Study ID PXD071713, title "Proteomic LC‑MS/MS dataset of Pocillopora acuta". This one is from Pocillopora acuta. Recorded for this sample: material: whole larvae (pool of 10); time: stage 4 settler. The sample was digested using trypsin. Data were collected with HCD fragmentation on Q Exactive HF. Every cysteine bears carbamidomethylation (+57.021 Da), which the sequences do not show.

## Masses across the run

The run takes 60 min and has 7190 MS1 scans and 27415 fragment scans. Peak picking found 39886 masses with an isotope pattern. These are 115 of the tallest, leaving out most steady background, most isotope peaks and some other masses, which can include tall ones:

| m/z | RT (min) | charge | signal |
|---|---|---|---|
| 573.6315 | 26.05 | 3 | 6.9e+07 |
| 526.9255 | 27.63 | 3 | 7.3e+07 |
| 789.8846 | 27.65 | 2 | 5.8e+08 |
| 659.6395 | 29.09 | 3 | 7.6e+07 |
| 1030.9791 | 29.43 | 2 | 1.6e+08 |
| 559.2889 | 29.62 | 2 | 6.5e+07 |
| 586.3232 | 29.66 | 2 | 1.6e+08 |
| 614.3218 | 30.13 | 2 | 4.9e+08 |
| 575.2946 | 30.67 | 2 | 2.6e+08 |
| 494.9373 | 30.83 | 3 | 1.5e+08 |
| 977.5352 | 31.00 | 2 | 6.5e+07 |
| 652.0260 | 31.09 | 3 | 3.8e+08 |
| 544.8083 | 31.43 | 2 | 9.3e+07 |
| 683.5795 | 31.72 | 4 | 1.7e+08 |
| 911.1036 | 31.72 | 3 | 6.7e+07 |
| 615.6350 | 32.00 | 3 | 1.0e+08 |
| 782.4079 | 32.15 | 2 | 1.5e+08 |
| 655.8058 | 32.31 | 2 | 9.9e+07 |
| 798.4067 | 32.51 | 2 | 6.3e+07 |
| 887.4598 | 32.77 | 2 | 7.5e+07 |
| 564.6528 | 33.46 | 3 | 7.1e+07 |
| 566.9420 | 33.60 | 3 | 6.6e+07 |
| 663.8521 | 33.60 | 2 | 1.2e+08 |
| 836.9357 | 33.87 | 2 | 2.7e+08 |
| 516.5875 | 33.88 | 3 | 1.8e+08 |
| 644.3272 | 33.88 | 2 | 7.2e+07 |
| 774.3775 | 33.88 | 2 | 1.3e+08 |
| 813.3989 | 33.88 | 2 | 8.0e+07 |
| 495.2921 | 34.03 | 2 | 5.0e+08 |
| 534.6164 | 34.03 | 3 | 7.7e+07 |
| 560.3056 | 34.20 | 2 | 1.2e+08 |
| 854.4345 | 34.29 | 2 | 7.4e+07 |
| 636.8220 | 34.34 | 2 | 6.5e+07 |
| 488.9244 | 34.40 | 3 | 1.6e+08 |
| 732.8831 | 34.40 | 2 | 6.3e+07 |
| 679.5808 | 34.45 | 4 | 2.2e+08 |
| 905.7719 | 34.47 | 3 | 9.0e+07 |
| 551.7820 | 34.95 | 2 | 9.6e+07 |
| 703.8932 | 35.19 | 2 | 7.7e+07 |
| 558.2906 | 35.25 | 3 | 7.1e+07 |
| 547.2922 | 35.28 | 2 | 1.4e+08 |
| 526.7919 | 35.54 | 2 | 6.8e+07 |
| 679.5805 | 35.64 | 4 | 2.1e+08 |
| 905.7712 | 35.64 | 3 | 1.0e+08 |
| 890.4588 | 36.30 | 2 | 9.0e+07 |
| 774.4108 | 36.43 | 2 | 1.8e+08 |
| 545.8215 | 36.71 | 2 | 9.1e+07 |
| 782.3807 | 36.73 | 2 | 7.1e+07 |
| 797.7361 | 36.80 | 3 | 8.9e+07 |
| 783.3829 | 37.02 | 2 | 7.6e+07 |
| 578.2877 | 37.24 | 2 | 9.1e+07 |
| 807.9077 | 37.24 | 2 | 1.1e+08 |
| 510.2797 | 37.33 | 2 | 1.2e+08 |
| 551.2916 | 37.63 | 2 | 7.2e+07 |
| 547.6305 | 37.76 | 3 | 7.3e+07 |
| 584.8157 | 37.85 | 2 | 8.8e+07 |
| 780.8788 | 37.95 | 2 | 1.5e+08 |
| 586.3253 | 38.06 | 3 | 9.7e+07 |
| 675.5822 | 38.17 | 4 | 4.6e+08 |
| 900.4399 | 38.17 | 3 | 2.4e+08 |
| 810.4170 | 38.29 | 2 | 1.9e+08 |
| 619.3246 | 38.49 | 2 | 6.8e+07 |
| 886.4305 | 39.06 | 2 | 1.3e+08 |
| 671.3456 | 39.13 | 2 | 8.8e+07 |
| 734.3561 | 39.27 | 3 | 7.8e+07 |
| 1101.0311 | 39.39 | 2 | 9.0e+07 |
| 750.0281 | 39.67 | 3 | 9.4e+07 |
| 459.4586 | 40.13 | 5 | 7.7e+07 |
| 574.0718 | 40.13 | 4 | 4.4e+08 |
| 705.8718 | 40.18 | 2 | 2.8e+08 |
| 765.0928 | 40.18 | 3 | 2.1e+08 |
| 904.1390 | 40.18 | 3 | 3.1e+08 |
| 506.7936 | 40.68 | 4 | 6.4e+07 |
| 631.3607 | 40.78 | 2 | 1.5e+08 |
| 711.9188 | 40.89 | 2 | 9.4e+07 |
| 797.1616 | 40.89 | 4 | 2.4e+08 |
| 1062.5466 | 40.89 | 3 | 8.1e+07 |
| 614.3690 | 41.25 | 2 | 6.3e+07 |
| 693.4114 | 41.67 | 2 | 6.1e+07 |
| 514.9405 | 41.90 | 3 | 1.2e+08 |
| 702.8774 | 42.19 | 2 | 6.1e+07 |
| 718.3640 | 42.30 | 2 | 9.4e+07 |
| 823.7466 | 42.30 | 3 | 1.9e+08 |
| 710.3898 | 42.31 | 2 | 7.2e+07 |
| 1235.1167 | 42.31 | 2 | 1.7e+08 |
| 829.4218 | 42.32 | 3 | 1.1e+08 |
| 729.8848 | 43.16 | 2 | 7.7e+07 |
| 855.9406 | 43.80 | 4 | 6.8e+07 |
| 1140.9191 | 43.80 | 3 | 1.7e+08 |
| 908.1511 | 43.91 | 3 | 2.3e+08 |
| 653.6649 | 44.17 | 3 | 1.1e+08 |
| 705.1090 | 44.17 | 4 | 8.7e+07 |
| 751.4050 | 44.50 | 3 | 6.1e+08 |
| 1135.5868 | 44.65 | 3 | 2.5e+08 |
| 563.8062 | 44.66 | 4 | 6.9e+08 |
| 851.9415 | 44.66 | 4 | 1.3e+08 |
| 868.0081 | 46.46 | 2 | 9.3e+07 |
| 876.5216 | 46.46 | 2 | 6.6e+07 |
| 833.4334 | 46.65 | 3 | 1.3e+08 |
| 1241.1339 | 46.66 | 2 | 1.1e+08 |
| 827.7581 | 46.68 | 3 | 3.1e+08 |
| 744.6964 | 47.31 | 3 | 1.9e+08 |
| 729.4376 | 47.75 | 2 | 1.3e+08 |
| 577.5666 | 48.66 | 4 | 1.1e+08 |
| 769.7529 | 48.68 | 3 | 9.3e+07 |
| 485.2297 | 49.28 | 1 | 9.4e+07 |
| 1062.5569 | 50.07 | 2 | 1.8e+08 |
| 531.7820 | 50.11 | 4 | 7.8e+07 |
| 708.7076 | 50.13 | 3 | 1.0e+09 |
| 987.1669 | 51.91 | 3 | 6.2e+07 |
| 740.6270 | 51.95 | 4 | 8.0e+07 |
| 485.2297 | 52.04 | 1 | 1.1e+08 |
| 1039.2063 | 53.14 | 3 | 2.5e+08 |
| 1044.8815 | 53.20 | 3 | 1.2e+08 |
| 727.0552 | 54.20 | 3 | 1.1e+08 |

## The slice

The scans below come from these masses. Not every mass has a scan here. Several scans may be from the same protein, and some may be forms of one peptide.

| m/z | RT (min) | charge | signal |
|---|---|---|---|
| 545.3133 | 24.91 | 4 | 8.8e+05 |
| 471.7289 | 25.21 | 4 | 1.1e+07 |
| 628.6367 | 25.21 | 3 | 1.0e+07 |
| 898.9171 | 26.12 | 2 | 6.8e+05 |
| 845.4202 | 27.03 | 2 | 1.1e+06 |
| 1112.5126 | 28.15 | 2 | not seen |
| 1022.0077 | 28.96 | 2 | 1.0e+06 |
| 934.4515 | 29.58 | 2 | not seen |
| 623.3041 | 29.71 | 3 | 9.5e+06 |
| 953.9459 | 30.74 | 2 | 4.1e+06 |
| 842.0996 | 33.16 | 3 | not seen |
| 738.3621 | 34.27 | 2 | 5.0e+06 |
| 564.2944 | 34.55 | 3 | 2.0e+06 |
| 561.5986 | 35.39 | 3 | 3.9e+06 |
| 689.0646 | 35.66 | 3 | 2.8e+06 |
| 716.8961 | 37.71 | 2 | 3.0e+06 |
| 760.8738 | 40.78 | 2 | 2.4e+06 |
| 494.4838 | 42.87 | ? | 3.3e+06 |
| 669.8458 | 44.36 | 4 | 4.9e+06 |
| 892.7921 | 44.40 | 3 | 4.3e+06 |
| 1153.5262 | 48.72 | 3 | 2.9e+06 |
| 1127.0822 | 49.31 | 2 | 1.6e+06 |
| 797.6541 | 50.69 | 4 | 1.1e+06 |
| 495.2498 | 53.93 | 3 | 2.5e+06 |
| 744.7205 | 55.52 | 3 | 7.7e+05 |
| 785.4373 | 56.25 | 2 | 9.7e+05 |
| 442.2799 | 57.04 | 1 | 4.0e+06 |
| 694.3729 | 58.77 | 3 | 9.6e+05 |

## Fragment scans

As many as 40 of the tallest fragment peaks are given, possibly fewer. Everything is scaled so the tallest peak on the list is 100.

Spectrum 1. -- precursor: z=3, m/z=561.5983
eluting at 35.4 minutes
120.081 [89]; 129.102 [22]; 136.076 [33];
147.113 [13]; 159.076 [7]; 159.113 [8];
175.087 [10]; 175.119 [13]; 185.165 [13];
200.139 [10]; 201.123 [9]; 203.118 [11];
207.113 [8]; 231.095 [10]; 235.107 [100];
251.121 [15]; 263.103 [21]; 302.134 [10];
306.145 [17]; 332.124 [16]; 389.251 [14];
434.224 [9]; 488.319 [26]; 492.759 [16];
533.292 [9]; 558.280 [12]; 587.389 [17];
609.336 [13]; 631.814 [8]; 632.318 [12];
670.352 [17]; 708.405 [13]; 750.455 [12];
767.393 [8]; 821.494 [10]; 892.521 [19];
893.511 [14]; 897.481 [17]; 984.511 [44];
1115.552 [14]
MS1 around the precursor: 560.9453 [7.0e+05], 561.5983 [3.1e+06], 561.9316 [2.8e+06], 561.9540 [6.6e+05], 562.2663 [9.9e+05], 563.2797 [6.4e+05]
Suggested sequence: DFSAFM(+15.99)AGGIHVEGTK [almost certain]
Protein: Profilin (PMEA_00024382, A0AAU9XIT0, Pocillopora meandrina)
Assignments:
120.081,imm. F
129.102,y(1)-H2O
147.113,y(1)
159.076,internal-SA
235.107,a(2)
263.103,b(2)
306.145,internal-FSA
332.124,b(3)-H2O
434.224,y(4)
533.292,y(5)
558.280,y(11)^2
631.814,y(12)^2
632.318,y(12)^2 iso1
670.352,y(6)
897.481,y(9)
1115.552,y(11)

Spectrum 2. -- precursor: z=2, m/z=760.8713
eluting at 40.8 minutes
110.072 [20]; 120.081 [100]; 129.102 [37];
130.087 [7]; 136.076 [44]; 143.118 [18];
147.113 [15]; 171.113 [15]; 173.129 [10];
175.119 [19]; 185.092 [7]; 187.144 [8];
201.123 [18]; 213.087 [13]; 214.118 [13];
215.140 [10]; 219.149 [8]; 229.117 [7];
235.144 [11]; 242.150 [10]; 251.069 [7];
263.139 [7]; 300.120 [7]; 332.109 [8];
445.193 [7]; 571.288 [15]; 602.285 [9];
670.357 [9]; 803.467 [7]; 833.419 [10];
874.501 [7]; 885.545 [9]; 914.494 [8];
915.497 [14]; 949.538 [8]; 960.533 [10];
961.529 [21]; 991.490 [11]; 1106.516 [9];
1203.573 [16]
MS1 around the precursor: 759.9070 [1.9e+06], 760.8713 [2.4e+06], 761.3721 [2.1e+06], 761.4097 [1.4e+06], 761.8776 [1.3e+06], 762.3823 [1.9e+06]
Suggested sequence: GIFPDSAYVFNYK [almost certain]
Protein: Endonuclease/exonuclease/phosphatase domain-containing protein (pdam_00004436, A0A3M6USN6, Pocillopora damicornis)
Assignments:
120.081,imm. F
129.102,y(1)-H2O
130.087,y(1)-NH3
136.076,imm. Y
143.118,a(2)
147.113,y(1)
171.113,b(2)
185.092,internal-PD-CO
213.087,internal-PD
235.144,internal-YV-CO
263.139,internal-YV
300.120,internal-PDS
571.288,y(4)
602.285,y(10)^2
670.357,y(5)
833.419,y(6)
991.490,y(8)
1106.516,y(9)
1203.573,y(10)

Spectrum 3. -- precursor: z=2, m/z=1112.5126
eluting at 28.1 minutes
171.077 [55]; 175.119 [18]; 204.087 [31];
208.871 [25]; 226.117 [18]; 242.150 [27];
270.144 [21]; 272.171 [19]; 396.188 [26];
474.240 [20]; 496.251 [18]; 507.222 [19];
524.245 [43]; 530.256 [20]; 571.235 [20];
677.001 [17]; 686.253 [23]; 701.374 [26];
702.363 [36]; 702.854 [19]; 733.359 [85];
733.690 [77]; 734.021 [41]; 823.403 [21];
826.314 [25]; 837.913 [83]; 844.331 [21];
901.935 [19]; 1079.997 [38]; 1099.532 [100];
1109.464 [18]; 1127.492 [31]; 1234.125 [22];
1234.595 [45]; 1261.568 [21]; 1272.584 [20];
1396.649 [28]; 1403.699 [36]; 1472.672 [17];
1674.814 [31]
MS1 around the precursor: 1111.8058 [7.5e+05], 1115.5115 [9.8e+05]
Suggested sequence: KMEDM(+15.99)VEASIDDVDVQEPR isolated at M+2 [less likely] / YSDM(+15.99)TMDESPNVRKPGPQR [less likely] / KM(+15.99)EDMVEASIDDVDVQEPR isolated at M+2 [less likely]
Protein: Tropomyosin (pdam_00010154, A0A3M6UNW3, Pocillopora damicornis), if the peptide is right
Assignments (best match):
175.119,y(1)
272.171,y(2)
1272.584,y(11)
1472.672,y(13)

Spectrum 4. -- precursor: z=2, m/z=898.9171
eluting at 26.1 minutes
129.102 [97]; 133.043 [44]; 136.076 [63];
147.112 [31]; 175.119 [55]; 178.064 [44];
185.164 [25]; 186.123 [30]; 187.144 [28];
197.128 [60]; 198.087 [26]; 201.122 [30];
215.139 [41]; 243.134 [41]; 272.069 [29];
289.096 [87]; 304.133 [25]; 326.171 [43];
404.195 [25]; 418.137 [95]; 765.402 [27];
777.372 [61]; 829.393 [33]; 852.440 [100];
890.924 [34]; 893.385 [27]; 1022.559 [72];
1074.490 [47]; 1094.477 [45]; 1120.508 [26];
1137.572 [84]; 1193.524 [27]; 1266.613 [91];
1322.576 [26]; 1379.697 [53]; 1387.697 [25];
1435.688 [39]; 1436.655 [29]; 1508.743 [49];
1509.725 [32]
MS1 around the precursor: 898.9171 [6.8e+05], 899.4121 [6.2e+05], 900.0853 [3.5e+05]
Suggested sequence: CQELEDGISSTSTTLR [almost certain]
Protein: Tropomyosin (pdam_00010154, A0A3M6UNW3, Pocillopora damicornis)
Assignments:
133.043,a(1)
175.119,y(1)
187.144,internal-TL-CO
197.128,internal-TL-H2O
201.122,internal-IS
215.139,internal-TL
243.134,internal-EL
272.069,b(2)-NH3
289.096,b(2)
418.137,b(3)
765.402,y(7)
852.440,y(8)
1137.572,y(11)
1266.613,y(12)
1379.697,y(13)
1508.743,y(14)

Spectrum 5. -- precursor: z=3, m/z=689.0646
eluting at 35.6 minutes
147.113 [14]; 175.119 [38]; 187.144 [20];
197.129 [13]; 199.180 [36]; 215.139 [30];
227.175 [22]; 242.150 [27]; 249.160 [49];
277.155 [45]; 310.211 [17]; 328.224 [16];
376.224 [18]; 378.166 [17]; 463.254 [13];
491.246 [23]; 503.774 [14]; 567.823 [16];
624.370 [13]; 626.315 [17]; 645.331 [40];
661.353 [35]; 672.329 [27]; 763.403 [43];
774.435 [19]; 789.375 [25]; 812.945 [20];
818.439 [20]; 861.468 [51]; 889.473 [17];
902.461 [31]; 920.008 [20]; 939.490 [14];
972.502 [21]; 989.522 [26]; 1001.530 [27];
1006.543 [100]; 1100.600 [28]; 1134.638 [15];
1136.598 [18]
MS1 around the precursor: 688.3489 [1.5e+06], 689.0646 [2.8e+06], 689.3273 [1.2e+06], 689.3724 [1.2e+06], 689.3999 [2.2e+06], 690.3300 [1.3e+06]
Suggested sequence: LLTLVYDIKPELHQNLR [almost certain]
Protein: V-type proton ATPase subunit G (pdam_00020961, A0A3M6TYZ4, Pocillopora damicornis)
Assignments:
175.119,y(1)
199.180,a(2)
227.175,b(2)
310.211,b(3)-H2O
328.224,b(3)
376.224,internal-LVY
378.166,internal-VYD
503.774,y(8)^2
567.823,y(9)^2
624.370,y(10)^2
763.403,y(12)^2
812.945,y(13)^2
920.008,y(15)^2
989.522,y(8)-NH3
1006.543,y(8)
1134.638,y(9)

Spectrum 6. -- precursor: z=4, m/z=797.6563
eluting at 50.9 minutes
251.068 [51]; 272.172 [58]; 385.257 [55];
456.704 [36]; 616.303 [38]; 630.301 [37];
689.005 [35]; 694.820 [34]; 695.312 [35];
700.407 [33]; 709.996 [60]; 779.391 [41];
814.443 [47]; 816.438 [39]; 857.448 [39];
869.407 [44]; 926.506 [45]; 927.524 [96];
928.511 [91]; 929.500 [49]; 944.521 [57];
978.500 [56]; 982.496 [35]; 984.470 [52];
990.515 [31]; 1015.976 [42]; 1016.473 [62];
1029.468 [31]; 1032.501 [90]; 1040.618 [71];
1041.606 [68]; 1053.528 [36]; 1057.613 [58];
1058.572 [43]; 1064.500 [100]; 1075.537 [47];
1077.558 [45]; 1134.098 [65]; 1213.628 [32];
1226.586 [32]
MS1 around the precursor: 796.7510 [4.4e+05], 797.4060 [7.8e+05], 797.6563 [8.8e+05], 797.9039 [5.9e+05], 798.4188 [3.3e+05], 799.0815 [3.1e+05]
Suggested sequence: IKPYQNLSLPPSCSVFHYALEIFEGM(+15.99)K isolated at M+3 [about even]
Protein: Branched-chain-amino-acid aminotransferase (PMEA_00025588, A0AAU9W1M9, Pocillopora meandrina), if the peptide is right
Assignments:
709.996,y(18)^3
869.407,y(7)
926.506,b(8)-H2O
944.521,b(8)
982.496,y(8)
1015.976,y(17)^2
1016.473,y(17)^2 iso1
1032.501,y(18)-CH4SO^2
1053.528,y(9)
1057.613,b(9)
1064.500,y(18)^2

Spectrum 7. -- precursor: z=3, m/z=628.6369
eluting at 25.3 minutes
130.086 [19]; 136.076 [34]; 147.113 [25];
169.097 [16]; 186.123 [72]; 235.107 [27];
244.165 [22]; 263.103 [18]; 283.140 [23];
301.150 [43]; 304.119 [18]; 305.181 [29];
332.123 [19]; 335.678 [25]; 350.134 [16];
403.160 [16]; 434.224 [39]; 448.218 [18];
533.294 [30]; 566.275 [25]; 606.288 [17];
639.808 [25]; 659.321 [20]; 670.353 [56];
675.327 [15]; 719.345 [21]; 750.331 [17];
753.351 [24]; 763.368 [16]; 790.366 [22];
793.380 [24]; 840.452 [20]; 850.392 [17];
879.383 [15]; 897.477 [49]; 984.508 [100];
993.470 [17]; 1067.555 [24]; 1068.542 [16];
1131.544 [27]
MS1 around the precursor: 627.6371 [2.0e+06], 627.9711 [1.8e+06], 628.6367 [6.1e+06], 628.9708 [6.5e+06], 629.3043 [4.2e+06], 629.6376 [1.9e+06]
Against scan 1, this peptide measures about 201.12 Da heavier. Shared peaks include scan 1's y(1), y(4), y(5), y(6) and y(9).
Suggested sequence: GKDFSAFM(+31.99)AGGIHVEGTK [highly likely]
Protein: Profilin (PMEA_00024382, A0AAU9XIT0, Pocillopora meandrina)
Assignments:
130.086,y(1)-NH3
147.113,y(1)
169.097,b(2)-NH3
186.123,b(2)
235.107,internal-FS
263.103,internal-DF
283.140,b(3)-H2O
301.150,b(3)
305.181,y(3)
332.123,internal-DFS-H2O
335.678,y(6)^2
350.134,internal-DFS
434.224,y(4)
448.218,b(4)
533.294,y(5)
566.275,y(11)^2
606.288,b(6)
639.808,y(12)^2
670.353,y(6)
675.327,y(13)^2
753.351,b(7)
790.366,b(15)^2
840.452,y(8)
897.477,y(9)
1131.544,y(11)

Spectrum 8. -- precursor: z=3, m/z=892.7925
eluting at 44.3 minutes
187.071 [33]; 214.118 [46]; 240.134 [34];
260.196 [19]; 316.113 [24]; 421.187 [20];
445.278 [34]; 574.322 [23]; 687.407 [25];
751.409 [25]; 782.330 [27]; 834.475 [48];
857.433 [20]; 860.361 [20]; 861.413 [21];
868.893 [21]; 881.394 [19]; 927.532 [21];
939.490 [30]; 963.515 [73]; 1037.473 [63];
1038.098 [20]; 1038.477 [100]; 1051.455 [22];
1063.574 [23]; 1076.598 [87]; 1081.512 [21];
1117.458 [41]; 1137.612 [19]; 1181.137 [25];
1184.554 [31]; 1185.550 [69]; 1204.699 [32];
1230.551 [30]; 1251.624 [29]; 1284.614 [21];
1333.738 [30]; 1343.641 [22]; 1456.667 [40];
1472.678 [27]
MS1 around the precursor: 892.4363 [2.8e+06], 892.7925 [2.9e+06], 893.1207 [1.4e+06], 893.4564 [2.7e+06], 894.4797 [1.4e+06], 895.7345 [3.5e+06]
Suggested sequence: DAESAEKEQELLEKLEFLEGQLK [almost certain]
Protein: Tropomyosin (pdam_00010154, A0A3M6UNW3, Pocillopora damicornis)
Assignments:
187.071,b(2)
260.196,y(2)
316.113,b(3)
445.278,y(4)
574.322,y(5)
687.407,y(6)
834.475,y(7)
857.433,b(15)^2
860.361,b(8)
963.515,y(8)
1076.598,y(9)
1117.458,b(10)
1137.612,y(19)^2
1181.137,y(20)^2
1204.699,y(10)
1230.551,b(11)
1333.738,y(11)
1343.641,b(12)
1472.678,b(13)

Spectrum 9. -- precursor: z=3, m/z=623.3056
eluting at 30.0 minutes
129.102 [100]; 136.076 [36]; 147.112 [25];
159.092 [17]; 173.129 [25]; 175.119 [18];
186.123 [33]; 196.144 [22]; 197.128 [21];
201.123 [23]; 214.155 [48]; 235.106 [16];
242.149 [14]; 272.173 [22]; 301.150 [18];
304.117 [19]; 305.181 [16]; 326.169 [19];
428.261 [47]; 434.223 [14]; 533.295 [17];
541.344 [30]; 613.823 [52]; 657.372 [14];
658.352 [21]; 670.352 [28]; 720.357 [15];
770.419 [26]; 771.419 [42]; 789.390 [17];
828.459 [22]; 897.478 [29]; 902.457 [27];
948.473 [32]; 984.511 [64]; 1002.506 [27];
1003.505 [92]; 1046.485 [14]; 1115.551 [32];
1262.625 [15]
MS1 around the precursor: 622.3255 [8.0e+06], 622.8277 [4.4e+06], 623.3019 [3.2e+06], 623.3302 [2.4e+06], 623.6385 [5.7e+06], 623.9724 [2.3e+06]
Against scan 1, this peptide measures about 185.12 Da heavier. Recurring here: that scan's y(1), y(4), y(5), y(6), y(9) and y(11).
Suggested sequence: GKDFSAFM(+15.99)AGGIHVEGTK [almost certain]
Protein: Profilin (PMEA_00024382, A0AAU9XIT0, Pocillopora meandrina)
Assignments:
129.102,y(1)-H2O
147.112,y(1)
186.123,b(2)
301.150,b(3)
305.181,y(3)
434.223,y(4)
533.295,y(5)
670.352,y(6)
897.478,y(9)
1115.551,y(11)
1262.625,y(12)

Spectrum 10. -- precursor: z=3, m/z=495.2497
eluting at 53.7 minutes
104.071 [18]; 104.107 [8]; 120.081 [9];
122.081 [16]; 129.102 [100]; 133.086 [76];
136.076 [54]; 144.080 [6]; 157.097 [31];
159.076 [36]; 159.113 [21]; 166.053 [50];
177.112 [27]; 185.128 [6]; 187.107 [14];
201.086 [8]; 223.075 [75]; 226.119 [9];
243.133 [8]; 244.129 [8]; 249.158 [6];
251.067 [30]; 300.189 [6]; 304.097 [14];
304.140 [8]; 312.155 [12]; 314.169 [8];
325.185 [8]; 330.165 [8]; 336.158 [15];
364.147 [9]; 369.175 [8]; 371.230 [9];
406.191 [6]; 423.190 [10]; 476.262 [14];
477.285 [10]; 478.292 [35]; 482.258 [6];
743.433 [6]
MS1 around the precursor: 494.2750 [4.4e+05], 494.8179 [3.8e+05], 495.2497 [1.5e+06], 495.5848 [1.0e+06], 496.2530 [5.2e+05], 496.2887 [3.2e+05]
Suggested sequence: GVSVIAEYLESLGM(+15.99) [highly likely]
Protein: Profilin (PMEA_00024382, A0AAU9XIT0, Pocillopora meandrina)
Assignments:
129.102,a(2)
136.076,imm. Y
157.097,b(2)
159.076,y(2)-CH4SO
159.113,internal-VS-CO
166.053,y(1)
185.128,internal-IA
187.107,internal-VS
201.086,internal-AE
223.075,y(2)
226.119,b(3)-H2O
243.133,internal-LE
244.129,b(3)
300.189,internal-SVI
312.155,internal-LES-H2O
314.169,internal-IAE
325.185,b(4)-H2O
330.165,internal-LES
336.158,y(3)
364.147,internal-AEY
371.230,internal-SVIA
423.190,y(4)

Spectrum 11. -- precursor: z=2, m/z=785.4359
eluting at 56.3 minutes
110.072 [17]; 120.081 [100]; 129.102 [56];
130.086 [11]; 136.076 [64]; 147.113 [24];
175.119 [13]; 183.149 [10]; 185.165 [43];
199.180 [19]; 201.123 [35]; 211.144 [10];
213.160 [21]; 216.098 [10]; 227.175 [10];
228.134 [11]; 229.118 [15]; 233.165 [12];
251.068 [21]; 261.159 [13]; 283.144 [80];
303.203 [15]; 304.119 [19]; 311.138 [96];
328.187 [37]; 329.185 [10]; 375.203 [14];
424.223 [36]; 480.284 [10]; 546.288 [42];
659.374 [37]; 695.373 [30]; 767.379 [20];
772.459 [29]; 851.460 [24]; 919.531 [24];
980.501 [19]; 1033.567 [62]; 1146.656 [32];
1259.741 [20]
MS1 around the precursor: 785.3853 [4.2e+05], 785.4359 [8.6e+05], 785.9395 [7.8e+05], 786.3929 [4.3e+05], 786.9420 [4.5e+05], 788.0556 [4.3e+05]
Suggested sequence: YFLINFILGADGVK [almost certain]
Protein: Small ribosomal subunit protein bS6m (pdam_00010158, A0A3M6UNW1, Pocillopora damicornis)
Assignments:
120.081,imm. F
129.102,y(1)-H2O
130.086,y(1)-NH3
136.076,imm. Y
147.113,y(1)
199.180,internal-LI-CO
227.175,internal-LI
228.134,internal-IN
233.165,internal-FL-CO
261.159,internal-FL
283.144,a(2)
303.203,y(3)
311.138,b(2)
375.203,internal-INF
424.223,b(3)
546.288,y(6)
659.374,y(7)
772.459,y(8)
919.531,y(9)
1033.567,y(10)
1146.656,y(11)
1259.741,y(12)
Looks chimeric with: VIDIFDTDGNGEVDFKEFIEGVSQFSVK, charge 4, m/z 784.39; its peaks: b(2) 213.160, b(3) 328.187, y(4) 480.284, y(6) 695.373, y(8) 851.460, y(9) 980.501

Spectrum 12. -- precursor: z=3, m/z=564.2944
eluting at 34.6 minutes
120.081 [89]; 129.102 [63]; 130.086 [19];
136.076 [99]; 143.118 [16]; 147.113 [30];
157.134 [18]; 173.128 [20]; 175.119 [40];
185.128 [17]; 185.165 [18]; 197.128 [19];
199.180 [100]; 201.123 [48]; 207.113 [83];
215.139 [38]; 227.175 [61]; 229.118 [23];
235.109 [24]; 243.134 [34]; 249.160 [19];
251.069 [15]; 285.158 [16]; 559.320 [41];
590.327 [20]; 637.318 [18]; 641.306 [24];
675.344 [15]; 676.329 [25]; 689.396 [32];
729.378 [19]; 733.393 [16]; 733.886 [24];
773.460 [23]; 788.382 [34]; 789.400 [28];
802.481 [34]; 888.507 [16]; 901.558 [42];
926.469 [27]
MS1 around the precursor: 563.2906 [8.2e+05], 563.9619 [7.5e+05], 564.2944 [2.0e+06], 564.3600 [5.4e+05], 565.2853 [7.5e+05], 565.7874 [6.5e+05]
Suggested sequence: EVYLGGGIIFGHTGNR isolated at M+1 [about even]
Protein: ASPIC/UnbV domain-containing protein (pdam_00009202, A0A3M6TTW9, Pocillopora damicornis), if the peptide is right
Assignments:
120.081,imm. F
136.076,imm. Y
175.119,y(1)
201.123,a(2)
229.118,b(2)
641.306,y(6)
676.329,b(7)
788.382,y(7)
789.400,b(8)

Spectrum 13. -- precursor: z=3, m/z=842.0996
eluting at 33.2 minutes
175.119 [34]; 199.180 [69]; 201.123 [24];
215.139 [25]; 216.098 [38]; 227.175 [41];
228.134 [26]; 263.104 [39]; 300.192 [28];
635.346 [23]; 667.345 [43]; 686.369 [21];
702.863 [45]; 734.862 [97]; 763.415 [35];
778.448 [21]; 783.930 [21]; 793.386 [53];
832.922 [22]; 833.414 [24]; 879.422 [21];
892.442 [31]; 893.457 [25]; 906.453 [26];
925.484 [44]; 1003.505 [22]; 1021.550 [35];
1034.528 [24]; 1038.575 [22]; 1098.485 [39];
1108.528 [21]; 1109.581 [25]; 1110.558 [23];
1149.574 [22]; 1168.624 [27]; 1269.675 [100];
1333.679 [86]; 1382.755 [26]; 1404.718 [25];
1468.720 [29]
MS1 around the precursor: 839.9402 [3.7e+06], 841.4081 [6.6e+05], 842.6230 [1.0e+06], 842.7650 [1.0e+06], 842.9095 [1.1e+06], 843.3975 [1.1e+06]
Suggested sequence: ILYEGQNIM(+15.99)IPTM(+15.99)ENLEVTKR [about even]
Protein: Branched-chain-amino-acid aminotransferase (PMEA_00025588, A0AAU9W1M9, Pocillopora meandrina), if the peptide is right
Assignments:
175.119,y(1)
199.180,a(2)
227.175,b(2)
635.346,y(11)-CH4SO^2
667.345,y(11)^2
1003.505,y(17)^2
1269.675,y(11)-CH4SO
1333.679,y(11)

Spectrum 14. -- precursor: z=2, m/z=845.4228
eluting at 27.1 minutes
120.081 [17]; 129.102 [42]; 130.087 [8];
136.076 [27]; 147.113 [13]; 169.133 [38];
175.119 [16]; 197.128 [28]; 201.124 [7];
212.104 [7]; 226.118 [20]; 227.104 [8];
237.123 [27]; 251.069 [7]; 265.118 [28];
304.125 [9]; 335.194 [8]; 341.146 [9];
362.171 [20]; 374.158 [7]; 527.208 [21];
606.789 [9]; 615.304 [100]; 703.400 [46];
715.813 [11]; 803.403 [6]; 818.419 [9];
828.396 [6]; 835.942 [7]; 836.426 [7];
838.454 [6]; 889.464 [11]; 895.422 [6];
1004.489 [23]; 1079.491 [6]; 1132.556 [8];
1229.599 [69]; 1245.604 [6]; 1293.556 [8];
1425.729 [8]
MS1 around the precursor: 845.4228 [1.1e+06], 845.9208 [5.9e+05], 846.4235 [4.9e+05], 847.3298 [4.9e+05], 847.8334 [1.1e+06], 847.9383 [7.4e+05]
Suggested sequence: TYPVPQDADPASITSK [almost certain]
Protein: SHSP domain-containing protein (pdam_00016248, A0A3M6UGV3, Pocillopora damicornis)
Assignments:
129.102,y(1)-H2O
130.087,y(1)-NH3
136.076,imm. Y
147.113,y(1)
169.133,internal-PV-CO
197.128,internal-PV
201.124,internal-SI
226.118,internal-PQ
237.123,a(2)
265.118,b(2)
335.194,y(3)
341.146,internal-PQD
362.171,b(3)
527.208,internal-PQDAD
606.789,y(12)-NH3^2
615.304,y(12)^2
703.400,y(7)
818.419,y(8)
889.464,y(9)
1004.489,y(10)
1132.556,y(11)
1229.599,y(12)
1425.729,y(14)

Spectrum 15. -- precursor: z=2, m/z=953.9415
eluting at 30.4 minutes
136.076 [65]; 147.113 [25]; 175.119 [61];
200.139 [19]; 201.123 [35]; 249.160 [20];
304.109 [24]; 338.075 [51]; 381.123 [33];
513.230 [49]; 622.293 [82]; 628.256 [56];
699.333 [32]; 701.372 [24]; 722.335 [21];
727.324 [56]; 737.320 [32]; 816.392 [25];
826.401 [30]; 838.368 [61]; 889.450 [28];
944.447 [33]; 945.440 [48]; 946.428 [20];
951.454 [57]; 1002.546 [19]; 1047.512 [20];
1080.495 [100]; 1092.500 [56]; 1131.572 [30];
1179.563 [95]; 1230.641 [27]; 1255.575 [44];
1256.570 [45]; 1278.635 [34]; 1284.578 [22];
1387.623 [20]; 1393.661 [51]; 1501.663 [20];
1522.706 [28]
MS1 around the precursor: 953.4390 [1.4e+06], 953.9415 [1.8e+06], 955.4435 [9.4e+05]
Suggested sequence: LYQNMYFEDNNGQIR isolated at M+2 [more likely than not] / LYQN(+0.98)MYFEDNNGQIR isolated at M+1 [less likely]
Either deamidation, or the instrument picked a heavier isotope.
Protein: ASPIC/UnbV domain-containing protein (pdam_00009202, A0A3M6TTW9, Pocillopora damicornis)
Assignments (best match):
136.076,imm. Y
175.119,y(1)
249.160,a(2)
701.372,y(6)
816.392,y(7)
945.440,y(8)
1092.500,y(9)
1255.575,y(10)
1256.570,y(10) iso1

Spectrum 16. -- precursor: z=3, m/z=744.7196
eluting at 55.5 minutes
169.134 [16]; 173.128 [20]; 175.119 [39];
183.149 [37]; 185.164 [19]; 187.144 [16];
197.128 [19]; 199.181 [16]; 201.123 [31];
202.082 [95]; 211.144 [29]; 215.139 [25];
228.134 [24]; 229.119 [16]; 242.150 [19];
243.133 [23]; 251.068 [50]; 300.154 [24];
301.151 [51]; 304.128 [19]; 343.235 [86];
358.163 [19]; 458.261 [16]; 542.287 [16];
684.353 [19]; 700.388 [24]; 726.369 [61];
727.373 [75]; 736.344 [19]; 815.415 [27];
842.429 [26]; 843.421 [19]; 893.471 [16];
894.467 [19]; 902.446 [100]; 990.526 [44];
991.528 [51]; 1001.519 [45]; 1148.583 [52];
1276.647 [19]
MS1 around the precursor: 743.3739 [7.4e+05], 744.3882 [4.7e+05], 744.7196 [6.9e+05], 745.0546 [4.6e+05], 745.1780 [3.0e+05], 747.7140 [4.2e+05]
Suggested sequence: SNVLADIELQFVSDELDPVK isolated at M+1 [almost certain]
Protein: SEA domain-containing protein (pdam_00004269, A0A3M6T8T6, Pocillopora damicornis)
Assignments:
169.134,internal-PV-CO
197.128,internal-PV
201.123,internal-DI-CO
202.082,b(2)
215.139,internal-IE-CO
229.119,internal-DI
242.150,internal-LQ
243.133,internal-IE
300.154,internal-LAD
301.151,b(3)
343.235,y(3)
358.163,internal-DIE
458.261,y(4)
700.388,y(6)
815.415,y(7)
842.429,b(8)
902.446,y(8)
1001.519,y(9)
1148.583,y(10)
1276.647,y(11)

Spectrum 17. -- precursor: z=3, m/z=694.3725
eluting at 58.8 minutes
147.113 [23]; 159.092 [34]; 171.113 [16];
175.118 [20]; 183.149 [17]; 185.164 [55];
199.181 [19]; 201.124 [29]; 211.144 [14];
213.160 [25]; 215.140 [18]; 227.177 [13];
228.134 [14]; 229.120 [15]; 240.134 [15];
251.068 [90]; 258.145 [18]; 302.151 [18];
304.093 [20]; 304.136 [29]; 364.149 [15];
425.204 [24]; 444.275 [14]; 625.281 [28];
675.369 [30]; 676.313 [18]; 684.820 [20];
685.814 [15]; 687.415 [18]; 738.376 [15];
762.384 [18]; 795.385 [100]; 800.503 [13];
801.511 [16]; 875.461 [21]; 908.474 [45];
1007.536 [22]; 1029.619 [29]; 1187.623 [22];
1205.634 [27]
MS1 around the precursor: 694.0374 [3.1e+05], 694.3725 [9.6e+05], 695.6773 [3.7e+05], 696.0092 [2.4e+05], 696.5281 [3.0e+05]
Suggested sequence: IVWSEFLPTVIGLAEYDK isolated at M+1 [almost certain]
Protein: ASPIC/UnbV domain-containing protein (pdam_00009202, A0A3M6TTW9, Pocillopora damicornis)
Assignments:
147.113,y(1)
159.092,imm. W
171.113,internal-IG
183.149,internal-LP-CO
185.164,a(2)
201.124,internal-TV
211.144,internal-LP
213.160,b(2)
304.136,y(5)-H2O^2
364.149,internal-SEF
425.204,y(3)
625.281,y(5)
738.376,y(6)
762.384,b(6)
795.385,y(7)
875.461,b(7)
908.474,y(8)
1007.536,y(9)
1187.623,y(11)-H2O
1205.634,y(11)

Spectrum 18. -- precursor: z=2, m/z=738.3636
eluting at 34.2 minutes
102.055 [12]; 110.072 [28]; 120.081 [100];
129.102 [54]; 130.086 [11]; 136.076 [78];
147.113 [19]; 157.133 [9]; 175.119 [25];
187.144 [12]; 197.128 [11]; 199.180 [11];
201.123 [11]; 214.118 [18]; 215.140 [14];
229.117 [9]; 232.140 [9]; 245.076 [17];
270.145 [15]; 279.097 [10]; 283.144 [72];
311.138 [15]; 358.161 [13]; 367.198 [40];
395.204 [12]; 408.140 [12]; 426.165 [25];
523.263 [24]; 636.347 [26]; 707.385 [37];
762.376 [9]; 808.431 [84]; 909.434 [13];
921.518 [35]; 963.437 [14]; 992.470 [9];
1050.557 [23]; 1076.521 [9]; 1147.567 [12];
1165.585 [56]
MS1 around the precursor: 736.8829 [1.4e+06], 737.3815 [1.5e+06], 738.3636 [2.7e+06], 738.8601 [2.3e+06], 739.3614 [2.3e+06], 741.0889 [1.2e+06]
Suggested sequence: FYDELTAIQYGR [almost certain]
Protein: Branched-chain-amino-acid aminotransferase (PMEA_00025588, A0AAU9W1M9, Pocillopora meandrina)
Assignments:
102.055,imm. E
120.081,imm. F
136.076,imm. Y
175.119,y(1)
187.144,internal-LT-CO
197.128,internal-LT-H2O
215.140,internal-LT
232.140,y(2)
245.076,internal-DE
279.097,internal-YD
283.144,a(2)
311.138,b(2)
358.161,internal-DEL
395.204,y(3)
408.140,internal-YDE
426.165,b(3)
523.263,y(4)
636.347,y(5)
707.385,y(6)
808.431,y(7)
921.518,y(8)
1050.557,y(9)
1147.567,y(10)-H2O
1165.585,y(10)

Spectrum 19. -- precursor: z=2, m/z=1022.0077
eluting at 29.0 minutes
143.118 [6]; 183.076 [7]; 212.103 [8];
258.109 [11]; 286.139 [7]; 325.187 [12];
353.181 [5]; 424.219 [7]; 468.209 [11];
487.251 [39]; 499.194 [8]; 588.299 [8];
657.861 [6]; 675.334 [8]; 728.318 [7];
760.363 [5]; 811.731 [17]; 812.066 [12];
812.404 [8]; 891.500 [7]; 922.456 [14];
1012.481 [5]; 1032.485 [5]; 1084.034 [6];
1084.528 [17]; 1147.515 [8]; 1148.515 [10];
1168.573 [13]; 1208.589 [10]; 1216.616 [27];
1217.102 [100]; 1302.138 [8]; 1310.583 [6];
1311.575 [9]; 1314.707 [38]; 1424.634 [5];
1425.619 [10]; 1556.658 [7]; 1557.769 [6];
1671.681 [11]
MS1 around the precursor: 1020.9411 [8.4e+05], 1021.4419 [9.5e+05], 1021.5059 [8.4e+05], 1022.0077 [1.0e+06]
Suggested sequence: AENGLNEPPVVGQEAIYNK isolated at M+1 [less likely] / AEN(+0.98)GLNEPPVVGQEAIYNK [less likely]
Either deamidation, or the instrument picked a heavier isotope.
Protein: NTF2 domain-containing protein (pdam_00001712, A0A3M6UQL8, Pocillopora damicornis), if the peptide is right
Assignments (best match):
183.076,b(2)-H2O
424.219,y(3)
468.209,b(5)-NH3
657.861,y(12)^2
728.318,b(7)
922.456,y(8)
1314.707,y(12)
1557.769,y(14)

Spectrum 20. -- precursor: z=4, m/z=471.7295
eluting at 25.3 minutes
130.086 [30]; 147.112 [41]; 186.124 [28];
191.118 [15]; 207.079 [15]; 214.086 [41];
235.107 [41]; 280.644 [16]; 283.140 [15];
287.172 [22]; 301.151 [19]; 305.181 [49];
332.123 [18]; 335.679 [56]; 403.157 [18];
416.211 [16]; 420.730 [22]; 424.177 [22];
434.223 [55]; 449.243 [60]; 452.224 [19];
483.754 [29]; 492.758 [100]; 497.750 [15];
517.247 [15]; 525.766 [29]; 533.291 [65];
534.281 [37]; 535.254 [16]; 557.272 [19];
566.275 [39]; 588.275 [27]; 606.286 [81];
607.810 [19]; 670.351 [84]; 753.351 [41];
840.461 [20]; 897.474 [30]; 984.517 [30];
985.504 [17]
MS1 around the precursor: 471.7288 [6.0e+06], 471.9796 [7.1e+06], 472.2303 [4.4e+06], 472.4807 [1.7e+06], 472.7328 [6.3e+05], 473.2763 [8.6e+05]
Suggested sequence: unknown

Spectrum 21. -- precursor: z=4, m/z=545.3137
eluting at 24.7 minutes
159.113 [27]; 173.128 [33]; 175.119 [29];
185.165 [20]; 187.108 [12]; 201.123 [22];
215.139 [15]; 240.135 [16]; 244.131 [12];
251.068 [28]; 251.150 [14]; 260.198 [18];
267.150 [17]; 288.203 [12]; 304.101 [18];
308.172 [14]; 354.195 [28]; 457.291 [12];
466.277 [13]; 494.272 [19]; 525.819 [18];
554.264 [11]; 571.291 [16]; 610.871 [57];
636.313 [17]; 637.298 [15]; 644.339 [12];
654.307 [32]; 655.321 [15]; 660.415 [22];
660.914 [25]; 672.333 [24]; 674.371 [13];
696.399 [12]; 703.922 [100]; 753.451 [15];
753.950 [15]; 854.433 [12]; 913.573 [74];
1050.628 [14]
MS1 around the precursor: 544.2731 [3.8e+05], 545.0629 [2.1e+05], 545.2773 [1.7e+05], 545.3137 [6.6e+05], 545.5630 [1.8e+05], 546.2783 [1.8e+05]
Suggested sequence: EKANGATVSVGIHPSKVEIIK isolated at M+1 [highly likely]
Protein: KOW domain-containing protein (pdam_00007177, A0A3M6USA5, Pocillopora damicornis)
Assignments:
159.113,internal-VS-CO
173.128,internal-TV-CO
187.108,internal-VS
201.123,internal-TV
240.135,b(2)-H2O
244.131,internal-SVG
251.150,internal-IH
260.198,y(2)
308.172,internal-GIH
457.291,y(8)^2
525.819,y(9)^2
554.264,b(6)-NH3
571.291,b(6)
610.871,y(11)^2
644.339,a(7)
660.415,y(12)^2
660.914,y(12)^2 iso1
672.333,b(7)
703.922,y(13)^2
753.451,y(14)^2
753.950,y(14)^2 iso1
913.573,y(8)
1050.628,y(9)

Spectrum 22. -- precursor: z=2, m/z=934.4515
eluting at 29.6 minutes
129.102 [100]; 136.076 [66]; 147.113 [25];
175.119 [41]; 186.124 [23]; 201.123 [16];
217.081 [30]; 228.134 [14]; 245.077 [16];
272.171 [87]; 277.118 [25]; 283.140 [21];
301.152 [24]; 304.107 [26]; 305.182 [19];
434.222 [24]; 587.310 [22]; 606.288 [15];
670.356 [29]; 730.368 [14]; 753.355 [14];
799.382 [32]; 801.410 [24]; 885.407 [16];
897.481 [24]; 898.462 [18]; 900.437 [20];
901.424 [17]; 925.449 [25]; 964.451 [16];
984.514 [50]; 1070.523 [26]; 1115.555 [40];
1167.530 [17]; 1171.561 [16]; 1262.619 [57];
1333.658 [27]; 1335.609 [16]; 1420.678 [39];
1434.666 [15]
Same neutral mass as scan 9, in a different charge state and at about the same time. The peaks in common include that scan's b(3), y(1), y(3), y(4), y(6), y(9), y(11) and y(12).
Suggested sequence: GKDFSAFM(+15.99)AGGIHVEGTK [almost certain]
Protein: Profilin (PMEA_00024382, A0AAU9XIT0, Pocillopora meandrina)
Assignments:
129.102,y(1)-H2O
147.113,y(1)
186.124,b(2)
228.134,internal-GGI
283.140,b(3)-H2O
301.152,b(3)
305.182,y(3)
434.222,y(4)
606.288,b(6)
670.356,y(6)
753.355,b(7)
897.481,y(9)
925.449,precursor-H2O^2
964.451,b(10)-CH4SO
1115.555,y(11)
1262.619,y(12)
1333.658,y(13)
1335.609,b(13)
1420.678,y(14)
1434.666,b(14)

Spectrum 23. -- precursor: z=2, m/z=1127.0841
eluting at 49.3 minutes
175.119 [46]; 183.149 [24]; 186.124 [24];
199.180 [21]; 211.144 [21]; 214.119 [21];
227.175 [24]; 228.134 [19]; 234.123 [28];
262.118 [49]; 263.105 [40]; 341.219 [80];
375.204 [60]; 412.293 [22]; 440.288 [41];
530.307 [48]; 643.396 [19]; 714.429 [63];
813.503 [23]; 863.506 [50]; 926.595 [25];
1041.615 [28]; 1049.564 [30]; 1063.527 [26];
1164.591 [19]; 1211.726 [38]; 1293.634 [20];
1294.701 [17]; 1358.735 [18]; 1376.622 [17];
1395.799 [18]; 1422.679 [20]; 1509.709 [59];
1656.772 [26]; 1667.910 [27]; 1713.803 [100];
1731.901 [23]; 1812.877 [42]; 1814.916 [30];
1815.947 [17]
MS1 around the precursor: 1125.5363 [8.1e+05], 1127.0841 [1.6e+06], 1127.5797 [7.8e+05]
Suggested sequence: NFLFGTNTM(+15.99)GLDLVAINIQR [almost certain]
Protein: ASPIC/UnbV domain-containing protein (pdam_00009202, A0A3M6TTW9, Pocillopora damicornis)
Assignments:
175.119,y(1)
234.123,a(2)
262.118,b(2)
375.204,b(3)
530.307,y(4)
643.396,y(5)
714.429,y(6)
813.503,y(7)
926.595,y(8)
1041.615,y(9)
1211.726,y(11)
1358.735,y(12)
1395.799,y(13)-CH4SO
1422.679,b(13)-H2O
1667.910,y(16)-CH4SO
1731.901,y(16)
Looks chimeric with: LINVVGFSEEDADGILEIYR, charge 2, m/z 1126.58; its peaks: b(2) 227.175, b(3) 341.219, b(4) 440.288, y(7) 863.506, y(9) 1049.564, y(10) 1164.591, y(11) 1293.634, y(13) 1509.709, y(14) 1656.772, y(15) 1713.803, y(16) 1812.877

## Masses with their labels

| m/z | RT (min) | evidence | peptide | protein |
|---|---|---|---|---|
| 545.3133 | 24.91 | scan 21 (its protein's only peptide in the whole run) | EKANGATVSVGIHPSKVEIIK isolated at M+1 | KOW domain-containing protein (A0A3M6USA5) (rests on one peptide) |
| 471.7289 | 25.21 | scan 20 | not assigned | - |
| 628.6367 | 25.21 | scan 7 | GKDFSAFM(+31.99)AGGIHVEGTK | Profilin (A0AAU9XIT0) |
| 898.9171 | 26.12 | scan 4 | CQELEDGISSTSTTLR | Tropomyosin (A0A3M6UNW3) |
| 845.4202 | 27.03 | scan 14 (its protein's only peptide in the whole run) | TYPVPQDADPASITSK | SHSP domain-containing protein (A0A3M6UGV3) (rests on one peptide) |
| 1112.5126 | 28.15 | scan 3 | KMEDM(+15.99)VEASIDDVDVQEPR isolated at M+2 (only a guess) | Tropomyosin (A0A3M6UNW3), if the peptide is right |
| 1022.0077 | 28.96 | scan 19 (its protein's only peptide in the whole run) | AENGLNEPPVVGQEAIYNK isolated at M+1 (only a guess) | NTF2 domain-containing protein (A0A3M6UQL8), if the peptide is right (rests on one peptide) |
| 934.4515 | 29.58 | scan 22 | GKDFSAFM(+15.99)AGGIHVEGTK | Profilin (A0AAU9XIT0) |
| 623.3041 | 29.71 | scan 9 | GKDFSAFM(+15.99)AGGIHVEGTK | Profilin (A0AAU9XIT0) |
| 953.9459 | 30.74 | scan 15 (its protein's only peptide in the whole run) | LYQNMYFEDNNGQIR isolated at M+2 (uncertain) | ASPIC/UnbV domain-containing protein (A0A3M6TTW9) (rests on one peptide) |
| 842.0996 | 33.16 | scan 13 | ILYEGQNIM(+15.99)IPTM(+15.99)ENLEVTKR (uncertain) | Branched-chain-amino-acid aminotransferase (A0AAU9W1M9), if the peptide is right |
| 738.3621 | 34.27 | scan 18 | FYDELTAIQYGR | Branched-chain-amino-acid aminotransferase (A0AAU9W1M9) |
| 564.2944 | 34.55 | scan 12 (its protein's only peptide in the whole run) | EVYLGGGIIFGHTGNR isolated at M+1 (uncertain) | ASPIC/UnbV domain-containing protein (A0A3M6TTW9), if the peptide is right (rests on one peptide) |
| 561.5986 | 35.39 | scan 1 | DFSAFM(+15.99)AGGIHVEGTK | Profilin (A0AAU9XIT0) |
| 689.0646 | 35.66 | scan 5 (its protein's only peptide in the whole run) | LLTLVYDIKPELHQNLR | V-type proton ATPase subunit G (A0A3M6TYZ4) (rests on one peptide) |
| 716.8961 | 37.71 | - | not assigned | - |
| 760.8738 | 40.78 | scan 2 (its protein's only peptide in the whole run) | GIFPDSAYVFNYK | Endonuclease/exonuclease/phosphatase domain-containing protein (A0A3M6USN6) (rests on one peptide) |
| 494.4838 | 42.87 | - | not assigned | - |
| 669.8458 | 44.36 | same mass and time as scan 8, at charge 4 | DAESAEKEQELLEKLEFLEGQLK | Tropomyosin (A0A3M6UNW3) |
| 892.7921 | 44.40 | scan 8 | DAESAEKEQELLEKLEFLEGQLK | Tropomyosin (A0A3M6UNW3) |
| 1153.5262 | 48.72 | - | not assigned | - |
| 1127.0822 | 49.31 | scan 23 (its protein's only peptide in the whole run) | NFLFGTNTM(+15.99)GLDLVAINIQR | ASPIC/UnbV domain-containing protein (A0A3M6TTW9) (rests on one peptide) |
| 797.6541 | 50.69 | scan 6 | IKPYQNLSLPPSCSVFHYALEIFEGM(+15.99)K isolated at M+3 (uncertain) | Branched-chain-amino-acid aminotransferase (A0AAU9W1M9), if the peptide is right |
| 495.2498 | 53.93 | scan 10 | GVSVIAEYLESLGM(+15.99) | Profilin (A0AAU9XIT0) |
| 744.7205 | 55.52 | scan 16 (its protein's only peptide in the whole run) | SNVLADIELQFVSDELDPVK isolated at M+1 | SEA domain-containing protein (A0A3M6T8T6) (rests on one peptide) |
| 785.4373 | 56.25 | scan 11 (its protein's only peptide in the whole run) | YFLINFILGADGVK | Small ribosomal subunit protein bS6m (A0A3M6UNW1) (rests on one peptide) |
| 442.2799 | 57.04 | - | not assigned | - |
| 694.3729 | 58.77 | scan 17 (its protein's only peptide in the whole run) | IVWSEFLPTVIGLAEYDK isolated at M+1 | ASPIC/UnbV domain-containing protein (A0A3M6TTW9) (rests on one peptide) |

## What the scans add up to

- Scans 1, 7, 9, 10 and 22: 3 peptides of Profilin (PMEA_00024382, A0AAU9XIT0, Pocillopora meandrina). These scans cover residues 86-103 and 151-164 of its 164 residues.
- Scans 4 and 8: 2 peptides of Tropomyosin (pdam_00010154, A0A3M6UNW3, Pocillopora damicornis). These scans cover residues 153-168 and 174-196 of its 296 residues. Scan 3 may belong here too.
- Scans 15, 17 and 23: 3 peptides of ASPIC/UnbV domain-containing protein (pdam_00009202, A0A3M6TTW9, Pocillopora damicornis). These scans cover residues 622-636, 1131-1148 and 1241-1260 of its 1392 residues. Scan 12 may belong here too.